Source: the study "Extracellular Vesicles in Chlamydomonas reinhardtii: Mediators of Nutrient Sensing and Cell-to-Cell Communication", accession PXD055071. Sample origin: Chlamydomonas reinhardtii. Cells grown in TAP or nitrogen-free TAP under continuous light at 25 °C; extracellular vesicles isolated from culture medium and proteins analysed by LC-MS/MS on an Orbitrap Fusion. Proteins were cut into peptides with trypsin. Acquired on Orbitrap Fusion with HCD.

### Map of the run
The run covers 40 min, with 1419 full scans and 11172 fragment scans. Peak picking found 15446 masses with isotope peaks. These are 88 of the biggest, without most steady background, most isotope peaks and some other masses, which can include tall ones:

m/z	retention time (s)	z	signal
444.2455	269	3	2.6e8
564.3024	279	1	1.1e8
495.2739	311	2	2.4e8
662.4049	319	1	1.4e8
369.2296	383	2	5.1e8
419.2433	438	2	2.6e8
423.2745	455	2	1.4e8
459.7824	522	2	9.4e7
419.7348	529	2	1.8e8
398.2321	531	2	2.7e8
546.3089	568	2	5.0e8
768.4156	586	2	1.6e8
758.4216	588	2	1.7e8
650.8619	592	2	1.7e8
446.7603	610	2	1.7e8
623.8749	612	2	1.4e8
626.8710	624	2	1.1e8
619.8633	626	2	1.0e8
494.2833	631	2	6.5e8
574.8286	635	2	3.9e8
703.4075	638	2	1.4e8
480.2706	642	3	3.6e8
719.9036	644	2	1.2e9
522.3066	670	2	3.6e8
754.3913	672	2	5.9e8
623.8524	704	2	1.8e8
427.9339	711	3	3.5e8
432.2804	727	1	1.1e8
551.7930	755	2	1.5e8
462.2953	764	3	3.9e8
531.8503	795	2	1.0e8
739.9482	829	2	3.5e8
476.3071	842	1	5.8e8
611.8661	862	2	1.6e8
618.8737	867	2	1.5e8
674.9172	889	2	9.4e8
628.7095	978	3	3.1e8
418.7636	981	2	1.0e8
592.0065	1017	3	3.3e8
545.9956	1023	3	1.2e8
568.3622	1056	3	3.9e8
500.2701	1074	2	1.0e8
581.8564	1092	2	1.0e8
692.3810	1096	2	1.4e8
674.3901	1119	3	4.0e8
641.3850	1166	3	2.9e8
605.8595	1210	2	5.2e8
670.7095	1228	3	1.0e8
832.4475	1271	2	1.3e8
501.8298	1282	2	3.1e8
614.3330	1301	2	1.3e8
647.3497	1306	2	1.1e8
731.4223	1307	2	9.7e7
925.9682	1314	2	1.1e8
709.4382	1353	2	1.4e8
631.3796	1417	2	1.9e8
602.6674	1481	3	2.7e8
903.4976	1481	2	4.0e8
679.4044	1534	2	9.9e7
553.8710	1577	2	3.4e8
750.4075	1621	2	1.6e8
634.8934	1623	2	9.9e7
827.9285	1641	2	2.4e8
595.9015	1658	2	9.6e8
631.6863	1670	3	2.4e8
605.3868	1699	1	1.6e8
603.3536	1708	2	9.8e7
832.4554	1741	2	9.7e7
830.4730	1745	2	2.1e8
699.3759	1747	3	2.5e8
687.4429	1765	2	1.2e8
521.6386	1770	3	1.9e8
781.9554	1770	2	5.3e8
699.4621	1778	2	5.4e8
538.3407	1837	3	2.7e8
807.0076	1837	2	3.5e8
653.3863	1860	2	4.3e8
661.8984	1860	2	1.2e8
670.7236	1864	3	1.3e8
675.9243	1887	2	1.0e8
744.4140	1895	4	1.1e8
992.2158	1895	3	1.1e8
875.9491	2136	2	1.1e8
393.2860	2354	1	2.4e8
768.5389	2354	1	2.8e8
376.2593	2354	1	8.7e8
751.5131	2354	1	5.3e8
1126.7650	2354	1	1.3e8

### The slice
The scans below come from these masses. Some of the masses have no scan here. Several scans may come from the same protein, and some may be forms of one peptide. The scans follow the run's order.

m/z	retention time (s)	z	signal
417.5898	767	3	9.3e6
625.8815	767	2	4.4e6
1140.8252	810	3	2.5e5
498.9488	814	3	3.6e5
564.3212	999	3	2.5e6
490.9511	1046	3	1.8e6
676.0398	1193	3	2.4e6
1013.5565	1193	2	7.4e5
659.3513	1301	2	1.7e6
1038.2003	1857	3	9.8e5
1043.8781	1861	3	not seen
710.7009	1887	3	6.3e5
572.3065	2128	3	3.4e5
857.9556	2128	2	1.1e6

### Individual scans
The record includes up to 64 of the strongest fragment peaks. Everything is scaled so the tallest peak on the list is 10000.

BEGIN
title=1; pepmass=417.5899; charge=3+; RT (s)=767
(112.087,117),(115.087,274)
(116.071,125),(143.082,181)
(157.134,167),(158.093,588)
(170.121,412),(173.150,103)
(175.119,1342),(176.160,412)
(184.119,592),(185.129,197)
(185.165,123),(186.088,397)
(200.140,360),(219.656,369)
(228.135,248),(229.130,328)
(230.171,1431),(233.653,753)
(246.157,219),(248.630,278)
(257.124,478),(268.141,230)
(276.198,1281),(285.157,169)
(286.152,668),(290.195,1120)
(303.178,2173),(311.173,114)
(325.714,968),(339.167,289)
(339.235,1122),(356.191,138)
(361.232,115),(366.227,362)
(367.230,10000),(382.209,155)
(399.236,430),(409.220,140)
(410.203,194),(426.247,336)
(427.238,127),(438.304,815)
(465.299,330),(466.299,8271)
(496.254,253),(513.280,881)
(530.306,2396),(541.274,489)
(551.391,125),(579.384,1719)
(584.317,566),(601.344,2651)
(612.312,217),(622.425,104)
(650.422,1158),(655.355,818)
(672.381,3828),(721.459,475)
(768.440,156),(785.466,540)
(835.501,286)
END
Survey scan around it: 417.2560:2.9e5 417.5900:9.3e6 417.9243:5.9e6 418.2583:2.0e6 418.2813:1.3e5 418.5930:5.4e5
Assignment: (+229.16)-HVLAANLGAR
Probability: 99%
From: FAS1 domain-containing protein (CHLRE_09g394200v5, A0A2K3DDA0)
Annotated peaks: b1 367.230; b2 466.299; y7 672.381; y6 601.344; y5 530.306; y3 303.178; b3 579.384; tag ion 230.171; y1 175.119; b4 650.422; a1 339.235; b3²⁺ 290.195; b4²⁺ 325.714; y5-NH3 513.280; y7-NH3 655.355; a2 438.304; b2²⁺ 233.653; y3-NH3 286.152; b1²⁺ 184.119; y1-NH3 158.093; y6-NH3 584.317; y8 785.466; int(AAN) 257.124; b5 721.459; y4-NH3 399.236; int(AN) 186.088; int(NL-CO) 200.140; y2-NH3 229.130; b6 835.501; int(AA-CO) 115.087; int(NL) 228.135; y2 246.157; int(LA) 185.129; int(AA) 143.082; int(NLG) 285.157; int(LA-CO) 157.134; y8-NH3 768.440; int(ANLG) 356.191; a3 551.391; immonium R-NH3 112.087; b5²⁺ 361.232; a4 622.425

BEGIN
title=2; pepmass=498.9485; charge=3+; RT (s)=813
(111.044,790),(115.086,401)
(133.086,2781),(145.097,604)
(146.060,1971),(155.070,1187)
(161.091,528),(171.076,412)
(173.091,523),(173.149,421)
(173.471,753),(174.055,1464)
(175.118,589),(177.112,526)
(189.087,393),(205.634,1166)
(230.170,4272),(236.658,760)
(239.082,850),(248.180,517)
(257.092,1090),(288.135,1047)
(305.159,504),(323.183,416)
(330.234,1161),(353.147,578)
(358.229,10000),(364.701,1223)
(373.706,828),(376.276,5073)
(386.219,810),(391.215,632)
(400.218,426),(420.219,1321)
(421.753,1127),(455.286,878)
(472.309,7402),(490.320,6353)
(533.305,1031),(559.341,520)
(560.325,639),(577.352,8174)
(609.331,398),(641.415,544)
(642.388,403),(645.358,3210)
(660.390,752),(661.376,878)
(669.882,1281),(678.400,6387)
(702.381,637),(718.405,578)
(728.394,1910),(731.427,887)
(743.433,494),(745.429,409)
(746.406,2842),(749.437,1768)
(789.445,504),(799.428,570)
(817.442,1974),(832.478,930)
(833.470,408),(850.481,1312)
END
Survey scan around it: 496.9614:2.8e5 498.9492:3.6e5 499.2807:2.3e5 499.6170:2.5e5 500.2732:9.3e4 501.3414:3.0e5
Assignment: (+229.16)-QPW(+3.99)TATSNK(+229.16)
Probability: 90%
From: FAS1 domain-containing protein (CHLRE_09g394200v5, A0A2K3DDA0)
Annotated peaks: b1 358.229; y3 577.352; y2-H2O 472.309; y4 678.400; y2 490.320; y1 376.276; tag ion 230.170; b3 645.358; b4 746.406; b5 817.442; b4-H2O 728.394; y5 749.437; y6 850.481; a1 330.234; int(PW(+3.99)) 288.135; y6-H2O 832.478; y5-H2O 731.427; b2 455.286; y4-NH3 661.376; y4-H2O 660.390; y3-NH3 560.325; int(TA-CO) 145.097; a4 718.405; b5-H2O 799.428; int(TS-CO) 161.091; int(TA) 173.091; y3-H2O 559.341; a5 789.445; int(TS-H2O) 171.076; int(TS) 189.087

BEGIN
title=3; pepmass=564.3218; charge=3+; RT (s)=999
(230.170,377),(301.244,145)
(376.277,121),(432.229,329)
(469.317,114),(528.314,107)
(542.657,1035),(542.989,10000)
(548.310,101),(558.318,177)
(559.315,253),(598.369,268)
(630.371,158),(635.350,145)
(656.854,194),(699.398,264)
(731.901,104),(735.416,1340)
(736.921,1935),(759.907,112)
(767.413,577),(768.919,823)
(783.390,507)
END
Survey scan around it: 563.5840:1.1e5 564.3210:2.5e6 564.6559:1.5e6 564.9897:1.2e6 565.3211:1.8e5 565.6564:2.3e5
Assignment: (+229.16)-SDMTFM(+15.99)K(+229.16)K(+229.16)
Probability: 45%
Next best: (+229.16)-SDM(+15.99)TFMK(+229.16)K(+229.16) 45%
Positional isomers that this scan does not fully resolve.
From: FAS1 domain-containing protein (CHLRE_09g394200v5, A0A2K3DDA0)
Annotated peaks (top candidate): precursor-CH4SO³⁺ 542.989; tag ion 230.170; b2 432.229; y6-CH4SO²⁺ 598.369; precursor-H2O³⁺ 558.318; y6²⁺ 630.371; y1 376.277

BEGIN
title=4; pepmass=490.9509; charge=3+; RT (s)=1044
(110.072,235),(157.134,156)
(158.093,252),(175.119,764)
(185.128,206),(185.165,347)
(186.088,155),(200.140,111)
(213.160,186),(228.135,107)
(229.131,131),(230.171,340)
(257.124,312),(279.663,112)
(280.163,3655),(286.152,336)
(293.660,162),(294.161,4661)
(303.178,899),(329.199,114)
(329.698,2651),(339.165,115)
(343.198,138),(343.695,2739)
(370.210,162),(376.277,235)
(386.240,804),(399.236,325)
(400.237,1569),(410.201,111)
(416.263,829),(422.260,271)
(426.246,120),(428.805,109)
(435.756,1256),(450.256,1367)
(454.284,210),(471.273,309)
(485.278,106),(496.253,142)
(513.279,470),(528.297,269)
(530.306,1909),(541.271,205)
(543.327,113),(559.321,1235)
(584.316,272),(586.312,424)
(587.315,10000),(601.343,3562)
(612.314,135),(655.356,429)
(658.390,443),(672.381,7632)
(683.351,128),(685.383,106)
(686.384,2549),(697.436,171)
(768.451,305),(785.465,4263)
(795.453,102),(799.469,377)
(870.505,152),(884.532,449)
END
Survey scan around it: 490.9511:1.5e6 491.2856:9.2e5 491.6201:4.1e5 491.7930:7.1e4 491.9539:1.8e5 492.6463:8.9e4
Assignment: (+229.16)-YH(+57.02)VLAANLGAR
Probability: 30%
From: FAS1 domain-containing protein (CHLRE_09g394200v5, A0A2K3DDA0), if the peptide is right
Annotated peaks: b2 587.315; y7 672.381; b2²⁺ 294.161; y8 785.465; y6 601.343; b3²⁺ 343.695; b3 686.384; y5 530.306; b4²⁺ 400.237; b5²⁺ 435.756; a2 559.321; y3 303.178; y4 416.263; y1 175.119; y5-NH3 513.279; y9 884.532; a3 658.390; y7-NH3 655.356; b4 799.469; int(VL-CO) 185.165; tag ion 230.171; y3-NH3 286.152; y4-NH3 399.236; int(AAN) 257.124; b6²⁺ 471.273; y6-NH3 584.316; b7²⁺ 528.297; y1-NH3 158.093; immonium H 110.072; int(LA) 185.128; int(VL) 213.160; int(LAAN) 370.210; int(LA-CO) 157.134; int(AN) 186.088; b5 870.505; y2-NH3 229.131; int(NL-CO) 200.140; int(NL) 228.135; precursor-NH3³⁺ 485.278

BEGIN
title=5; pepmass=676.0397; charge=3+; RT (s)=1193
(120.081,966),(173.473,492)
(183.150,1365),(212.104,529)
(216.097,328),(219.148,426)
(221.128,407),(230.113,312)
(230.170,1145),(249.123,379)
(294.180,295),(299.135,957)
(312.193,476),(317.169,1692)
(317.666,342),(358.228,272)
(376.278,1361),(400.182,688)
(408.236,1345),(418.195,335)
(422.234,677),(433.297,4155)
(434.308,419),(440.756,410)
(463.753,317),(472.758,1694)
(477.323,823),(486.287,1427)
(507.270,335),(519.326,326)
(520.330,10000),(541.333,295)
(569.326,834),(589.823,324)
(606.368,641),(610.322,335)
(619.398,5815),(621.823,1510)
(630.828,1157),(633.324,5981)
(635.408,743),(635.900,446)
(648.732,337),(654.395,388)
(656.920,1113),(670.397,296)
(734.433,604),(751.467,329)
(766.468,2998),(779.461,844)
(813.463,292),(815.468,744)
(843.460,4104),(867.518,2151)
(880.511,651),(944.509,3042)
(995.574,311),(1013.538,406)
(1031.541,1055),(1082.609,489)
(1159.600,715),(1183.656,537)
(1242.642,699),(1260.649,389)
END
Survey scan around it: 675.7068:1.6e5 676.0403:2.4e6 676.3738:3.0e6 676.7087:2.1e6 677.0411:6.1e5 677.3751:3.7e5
Assignment: (+229.16)-QQM(+15.99)PITSQTFVSGK(+229.16)
Probability: 99%
From: a variant or close relative of FAS1 domain-containing protein (CHLRE_09g394200v5, A0A2K3DDA0)
Annotated peaks: y3 520.330; b3 633.324; y4 619.398; y2 433.297; b5 843.460; b6 944.509; y5 766.468; y6 867.518; b2 486.287; y1 376.278; tag ion 230.170; b7 1031.541; immonium F 120.081; b5-CH4SO 779.461; b3-CH4SO 569.326; a5 815.468; b8 1159.600; b9-H2O 1242.642; b6-CH4SO 880.511; y9 1183.656; int(QT-H2O) 212.104; y8 1082.609; int(PIT) 312.193; int(TF-CO) 221.128; b7-H2O 1013.538; b9 1260.649; int(TF) 249.123; int(TSQT) 418.195; int(SQ) 216.097; int(QT) 230.113; y7 995.574; int(PIT-H2O) 294.180; b1 358.228

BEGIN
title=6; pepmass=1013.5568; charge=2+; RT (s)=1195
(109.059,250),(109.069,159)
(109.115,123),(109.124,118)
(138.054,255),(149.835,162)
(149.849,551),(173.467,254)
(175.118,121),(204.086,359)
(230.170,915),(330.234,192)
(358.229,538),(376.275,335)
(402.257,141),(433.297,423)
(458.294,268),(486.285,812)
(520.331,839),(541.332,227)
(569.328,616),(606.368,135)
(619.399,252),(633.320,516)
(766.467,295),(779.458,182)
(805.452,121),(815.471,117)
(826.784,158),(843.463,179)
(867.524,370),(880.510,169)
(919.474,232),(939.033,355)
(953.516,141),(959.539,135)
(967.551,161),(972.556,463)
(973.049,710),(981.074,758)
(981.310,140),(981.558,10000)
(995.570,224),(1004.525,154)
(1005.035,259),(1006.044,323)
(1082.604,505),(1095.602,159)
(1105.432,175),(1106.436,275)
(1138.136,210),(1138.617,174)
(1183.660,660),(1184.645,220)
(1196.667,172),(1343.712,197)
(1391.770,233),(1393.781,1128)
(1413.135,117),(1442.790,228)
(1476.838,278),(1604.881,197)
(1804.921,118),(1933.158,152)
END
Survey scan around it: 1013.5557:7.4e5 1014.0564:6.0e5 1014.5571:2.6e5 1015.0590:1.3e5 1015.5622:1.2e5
Same neutral mass as scan 5, at another charge and at about the same time. Shared peaks include that scan's y2, y3, y4, y5, y6, y7, y8 and y9.
Assignment: (+229.16)-QQM(+15.99)PITSQTFVSGK(+229.16)
Probability: 99%
From: a variant or close relative of FAS1 domain-containing protein (CHLRE_09g394200v5, A0A2K3DDA0)
Annotated peaks: precursor-CH4SO²⁺ 981.558; y11 1393.781; tag ion 230.170; y3 520.331; b2 486.285; y9 1183.660; b3-CH4SO 569.328; b1 358.229; b3 633.320; y8 1082.604; y2 433.297; y6 867.524; y1 376.275; y5 766.467; a2 458.294; precursor-NH3²⁺ 1005.035; y4 619.399; b11-CH4SO 1442.790; y7 995.570; y13-CH4SO 1604.881; b10-CH4SO 1343.712; a1 330.234; b5-CH4SO 779.458; b5 843.463; b6-CH4SO 880.510; b8-CH4SO 1095.602

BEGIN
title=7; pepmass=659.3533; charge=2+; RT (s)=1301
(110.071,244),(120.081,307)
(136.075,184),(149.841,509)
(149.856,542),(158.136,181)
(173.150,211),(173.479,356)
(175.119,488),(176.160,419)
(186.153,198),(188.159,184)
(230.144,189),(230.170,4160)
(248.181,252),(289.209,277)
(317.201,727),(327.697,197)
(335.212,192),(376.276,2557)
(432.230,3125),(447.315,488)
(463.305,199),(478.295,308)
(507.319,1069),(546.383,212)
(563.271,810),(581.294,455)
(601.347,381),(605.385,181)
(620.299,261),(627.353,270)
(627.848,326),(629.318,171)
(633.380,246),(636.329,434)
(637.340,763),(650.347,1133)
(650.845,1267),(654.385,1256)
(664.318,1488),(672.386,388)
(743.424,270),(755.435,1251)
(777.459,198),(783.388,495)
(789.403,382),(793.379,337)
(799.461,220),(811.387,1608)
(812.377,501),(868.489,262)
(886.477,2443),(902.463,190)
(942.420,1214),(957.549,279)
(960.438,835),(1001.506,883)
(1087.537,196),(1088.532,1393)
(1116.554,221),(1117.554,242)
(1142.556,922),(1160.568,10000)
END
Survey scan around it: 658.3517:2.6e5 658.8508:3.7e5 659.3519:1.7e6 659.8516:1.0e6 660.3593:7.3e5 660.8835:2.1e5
Assignment: (+229.16)-SDMTFMK(+229.16)
Probability: 99%
From: FAS1 domain-containing protein (CHLRE_09g394200v5, A0A2K3DDA0)
Annotated peaks: tag ion 230.170; b2 432.230; y1 376.276; y5 886.477; b5 811.387; b4 664.318; precursor-NH3²⁺ 650.845; y3 654.385; y4 755.435; b6 942.420; precursor-H2O²⁺ 650.347; y2 507.319; y6 1001.506; b3 563.271; b1 317.201; a5 783.388; b5-H2O 793.379; immonium F 120.081; a1 289.209

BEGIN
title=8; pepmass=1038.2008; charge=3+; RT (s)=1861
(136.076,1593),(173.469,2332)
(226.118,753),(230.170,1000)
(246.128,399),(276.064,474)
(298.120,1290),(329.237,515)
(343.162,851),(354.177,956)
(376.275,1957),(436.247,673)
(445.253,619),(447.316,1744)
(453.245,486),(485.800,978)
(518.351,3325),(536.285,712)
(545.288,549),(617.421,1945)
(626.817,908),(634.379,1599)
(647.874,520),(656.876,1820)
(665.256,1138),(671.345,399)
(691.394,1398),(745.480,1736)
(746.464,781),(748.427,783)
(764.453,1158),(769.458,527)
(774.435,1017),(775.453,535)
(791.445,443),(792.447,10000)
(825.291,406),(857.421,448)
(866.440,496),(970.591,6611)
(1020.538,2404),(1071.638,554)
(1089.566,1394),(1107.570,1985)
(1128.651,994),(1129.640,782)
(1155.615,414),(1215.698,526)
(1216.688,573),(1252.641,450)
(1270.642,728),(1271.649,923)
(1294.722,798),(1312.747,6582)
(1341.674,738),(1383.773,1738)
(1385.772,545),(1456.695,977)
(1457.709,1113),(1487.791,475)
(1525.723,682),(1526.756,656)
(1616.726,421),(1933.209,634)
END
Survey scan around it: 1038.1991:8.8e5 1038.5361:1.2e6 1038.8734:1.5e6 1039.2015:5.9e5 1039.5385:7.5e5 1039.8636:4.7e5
Assignment: (+229.16)-VSFAGTPMSYADC(+57.02)IAPSGTPQQVAAK(+229.16)
Probability: 99%
From: a variant or close relative of FAS1 domain-containing protein (CHLRE_09g394200v5, A0A2K3DDA0)
Annotated peaks: b6 792.447; y7 970.591; y11 1312.747; y3 518.351; b8 1020.538; b9 1107.570; y1 376.275; y4 617.421; y11²⁺ 656.876; y2 447.316; y12 1383.773; y5 745.480; b4 634.379; immonium Y 136.076; b5 691.394; b9-H2O 1089.566; a6 764.453; b12 iso1 1457.709; b6-H2O 774.435; tag ion 230.170; y9 1128.651; y7²⁺ 485.800; b12 1456.695; int(PQQ) 354.177; b10 iso1 1271.649; int(PSGT) 343.162; y11-H2O 1294.722; int(PQ) 226.118; b11 1341.674; b10 1270.642; y8 1071.638; y10 1215.698; y11-H2O²⁺ 647.874; b1 329.237; int(PQQV) 453.245; int(DC(+57.02)) 276.064; b10-H2O 1252.641; b13 1616.726

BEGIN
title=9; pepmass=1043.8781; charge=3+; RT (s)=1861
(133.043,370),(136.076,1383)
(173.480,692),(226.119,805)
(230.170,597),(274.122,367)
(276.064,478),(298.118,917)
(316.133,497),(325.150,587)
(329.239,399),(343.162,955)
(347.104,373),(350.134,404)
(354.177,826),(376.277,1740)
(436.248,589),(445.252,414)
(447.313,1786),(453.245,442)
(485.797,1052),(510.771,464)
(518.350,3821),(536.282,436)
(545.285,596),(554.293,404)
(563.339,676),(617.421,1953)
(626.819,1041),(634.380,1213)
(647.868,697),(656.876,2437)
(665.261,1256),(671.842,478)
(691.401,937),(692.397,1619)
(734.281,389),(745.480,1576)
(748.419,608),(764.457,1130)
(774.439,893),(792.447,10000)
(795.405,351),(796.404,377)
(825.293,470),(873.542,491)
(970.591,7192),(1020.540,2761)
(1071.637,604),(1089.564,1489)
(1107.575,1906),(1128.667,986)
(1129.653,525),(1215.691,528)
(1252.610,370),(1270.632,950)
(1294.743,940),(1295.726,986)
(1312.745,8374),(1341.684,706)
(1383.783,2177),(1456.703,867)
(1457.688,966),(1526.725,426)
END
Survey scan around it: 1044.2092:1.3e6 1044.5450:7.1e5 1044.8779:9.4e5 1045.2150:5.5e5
Assignment: (+229.16)-VSFAGTPMSYADC(+57.02)IAP(+15.99)SGTPQQVAAK(+229.16) picked at isotope +1
Probability: 90%
From: a variant or close relative of FAS1 domain-containing protein (CHLRE_09g394200v5, A0A2K3DDA0)
Annotated peaks: b6 792.447; y7 970.591; y3 518.350; b8 1020.540; y4 617.421; b9 1107.575; y2 447.313; y1 376.277; y5 745.480; b9-H2O 1089.564; immonium Y 136.076; int(PMSYAD) 665.261; b4 634.380; a6 764.457; y7²⁺ 485.797; y9 1128.667; int(SGTP) 343.162; b10 1270.632; b5 691.401; b6-H2O 774.439; b12 1456.703; int(PQQ) 354.177; int(PQ) 226.119; b11 1341.684; b3 563.339; y13-NH3²⁺ 748.419; y8 1071.637; tag ion 230.170; y10 1215.691; int(PMS) 316.133; y6 873.542; int(DC(+57.02)) 276.064; int(PQQV) 453.245; int(YAD) 350.134; b1 329.239; int(ADC(+57.02)) 347.104; immonium C(cam) 133.043; int(C(+57.02)I) 274.122

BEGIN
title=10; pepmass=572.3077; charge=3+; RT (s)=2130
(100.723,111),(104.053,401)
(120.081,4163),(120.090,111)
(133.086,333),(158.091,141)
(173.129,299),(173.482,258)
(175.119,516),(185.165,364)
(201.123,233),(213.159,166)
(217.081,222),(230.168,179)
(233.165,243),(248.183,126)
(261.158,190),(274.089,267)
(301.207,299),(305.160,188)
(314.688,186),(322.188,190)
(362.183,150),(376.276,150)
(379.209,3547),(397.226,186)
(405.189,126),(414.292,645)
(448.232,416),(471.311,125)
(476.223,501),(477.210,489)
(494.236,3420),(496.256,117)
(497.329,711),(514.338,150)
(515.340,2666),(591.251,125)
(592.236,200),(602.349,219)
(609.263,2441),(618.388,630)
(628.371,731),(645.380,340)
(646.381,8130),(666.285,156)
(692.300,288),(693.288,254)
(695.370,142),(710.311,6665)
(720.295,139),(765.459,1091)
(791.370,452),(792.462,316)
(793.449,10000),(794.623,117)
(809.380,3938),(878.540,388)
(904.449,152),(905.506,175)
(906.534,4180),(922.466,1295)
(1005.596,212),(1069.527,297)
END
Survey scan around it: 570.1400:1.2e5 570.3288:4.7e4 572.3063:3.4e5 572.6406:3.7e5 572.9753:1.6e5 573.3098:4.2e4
Assignment: (+229.16)-ALTMFLVTDDGFR
Probability: 99%
From: FAS1 domain-containing protein (CHLRE_09g394200v5, A0A2K3DDA0)
Annotated peaks: b5 793.449; b4 646.381; y6 710.311; b6 906.534; immonium F 120.081; y7 809.380; y3 379.209; y4 494.236; b3 515.340; y5 609.263; y8 922.466; a5 765.459; b4-H2O 628.371; b3-H2O 497.329; b2 414.292; a4 618.388; y1 175.119; y4-H2O 476.223; y4-NH3 477.210; y7-H2O 791.370; immonium M 104.053; a6 878.540; int(LV-CO) 185.165; int(VT-CO) 173.129; b1 301.207; y9 1069.527; y6-H2O 692.300; y6-NH3 693.288; int(FL-CO) 233.165; int(VT) 201.123; int(TD) 217.081; b7 1005.596; y5-NH3 592.236; int(FL) 261.158; y2 322.188; y2-NH3 305.160; tag ion 230.168; int(LV) 213.159; y8-H2O 904.449; y3-NH3 362.183; y1-NH3 158.091; y7²⁺ 405.189; y5-H2O 591.251

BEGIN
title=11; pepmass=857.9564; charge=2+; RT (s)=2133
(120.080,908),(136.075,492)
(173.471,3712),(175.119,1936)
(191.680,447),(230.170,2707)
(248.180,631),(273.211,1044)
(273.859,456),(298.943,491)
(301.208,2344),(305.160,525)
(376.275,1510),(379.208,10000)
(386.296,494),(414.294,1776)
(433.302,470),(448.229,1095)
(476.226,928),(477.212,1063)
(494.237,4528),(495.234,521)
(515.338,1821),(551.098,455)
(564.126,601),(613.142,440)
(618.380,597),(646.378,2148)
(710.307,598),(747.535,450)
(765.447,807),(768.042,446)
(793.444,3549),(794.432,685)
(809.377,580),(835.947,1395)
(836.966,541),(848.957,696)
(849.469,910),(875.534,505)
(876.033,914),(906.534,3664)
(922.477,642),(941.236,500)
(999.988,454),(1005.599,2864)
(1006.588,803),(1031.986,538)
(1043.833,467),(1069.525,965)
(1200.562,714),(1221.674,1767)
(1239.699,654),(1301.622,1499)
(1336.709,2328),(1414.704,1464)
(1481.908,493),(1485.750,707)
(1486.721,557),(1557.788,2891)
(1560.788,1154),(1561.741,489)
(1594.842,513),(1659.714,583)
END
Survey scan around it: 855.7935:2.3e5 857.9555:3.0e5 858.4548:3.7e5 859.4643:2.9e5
Same neutral mass as scan 10, in a different charge state and at about the same time. Recurring here: that scan's b7, y1, y3, y4, y6, y7, y8 and y9.
Assignment: (+229.16)-ALTMFLVTDDGFR
Probability: 99%
From: FAS1 domain-containing protein (CHLRE_09g394200v5, A0A2K3DDA0)
Annotated peaks: y3 379.208; y4 494.237; b6 906.534; b5 793.444; b7 1005.599; tag ion 230.170; b1 301.208; b10 1336.709; b4 646.378; y1 175.119; b3 515.338; b2 414.294; b9 1221.674; y11 1301.622; y12 1414.704; y4-NH3 477.212; a1 273.211; y9 1069.525; y4-H2O 476.226; immonium F 120.080; a5 765.447; y10 1200.562; precursor-H2O²⁺ 848.957; y8 922.477; y6 710.307; a4 618.380; y7 809.377; y2-NH3 305.160; a2 386.296

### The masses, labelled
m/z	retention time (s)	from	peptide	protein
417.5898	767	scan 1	(+229.16)-HVLAANLGAR	FAS1 domain-containing protein (A0A2K3DDA0)
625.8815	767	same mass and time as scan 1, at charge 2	(+229.16)-HVLAANLGAR	FAS1 domain-containing protein (A0A2K3DDA0)
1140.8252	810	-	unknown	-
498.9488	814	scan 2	(+229.16)-QPW(+3.99)TATSNK(+229.16)	FAS1 domain-containing protein (A0A2K3DDA0)
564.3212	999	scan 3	(+229.16)-SDMTFM(+15.99)K(+229.16)K(+229.16) (site uncertain)	FAS1 domain-containing protein (A0A2K3DDA0)
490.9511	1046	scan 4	(+229.16)-YH(+57.02)VLAANLGAR (only a guess)	FAS1 domain-containing protein (A0A2K3DDA0), if the peptide is right
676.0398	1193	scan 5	(+229.16)-QQM(+15.99)PITSQTFVSGK(+229.16)	a variant or close relative of FAS1 domain-containing protein (A0A2K3DDA0)
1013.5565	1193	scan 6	(+229.16)-QQM(+15.99)PITSQTFVSGK(+229.16)	a variant or close relative of FAS1 domain-containing protein (A0A2K3DDA0)
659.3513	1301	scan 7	(+229.16)-SDMTFMK(+229.16)	FAS1 domain-containing protein (A0A2K3DDA0)
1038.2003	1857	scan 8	(+229.16)-VSFAGTPMSYADC(+57.02)IAPSGTPQQVAAK(+229.16)	a variant or close relative of FAS1 domain-containing protein (A0A2K3DDA0)
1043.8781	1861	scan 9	(+229.16)-VSFAGTPMSYADC(+57.02)IAP(+15.99)SGTPQQVAAK(+229.16) picked at isotope +1	a variant or close relative of FAS1 domain-containing protein (A0A2K3DDA0)
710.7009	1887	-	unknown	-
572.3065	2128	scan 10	(+229.16)-ALTMFLVTDDGFR	FAS1 domain-containing protein (A0A2K3DDA0)
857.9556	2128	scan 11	(+229.16)-ALTMFLVTDDGFR	FAS1 domain-containing protein (A0A2K3DDA0)

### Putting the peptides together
- Scans 1, 2, 3, 5, 6, 7, 8, 9, 10 and 11: 7 peptides of FAS1 domain-containing protein (CHLRE_09g394200v5, A0A2K3DDA0) or of its close relatives. Scan 4 may belong here too.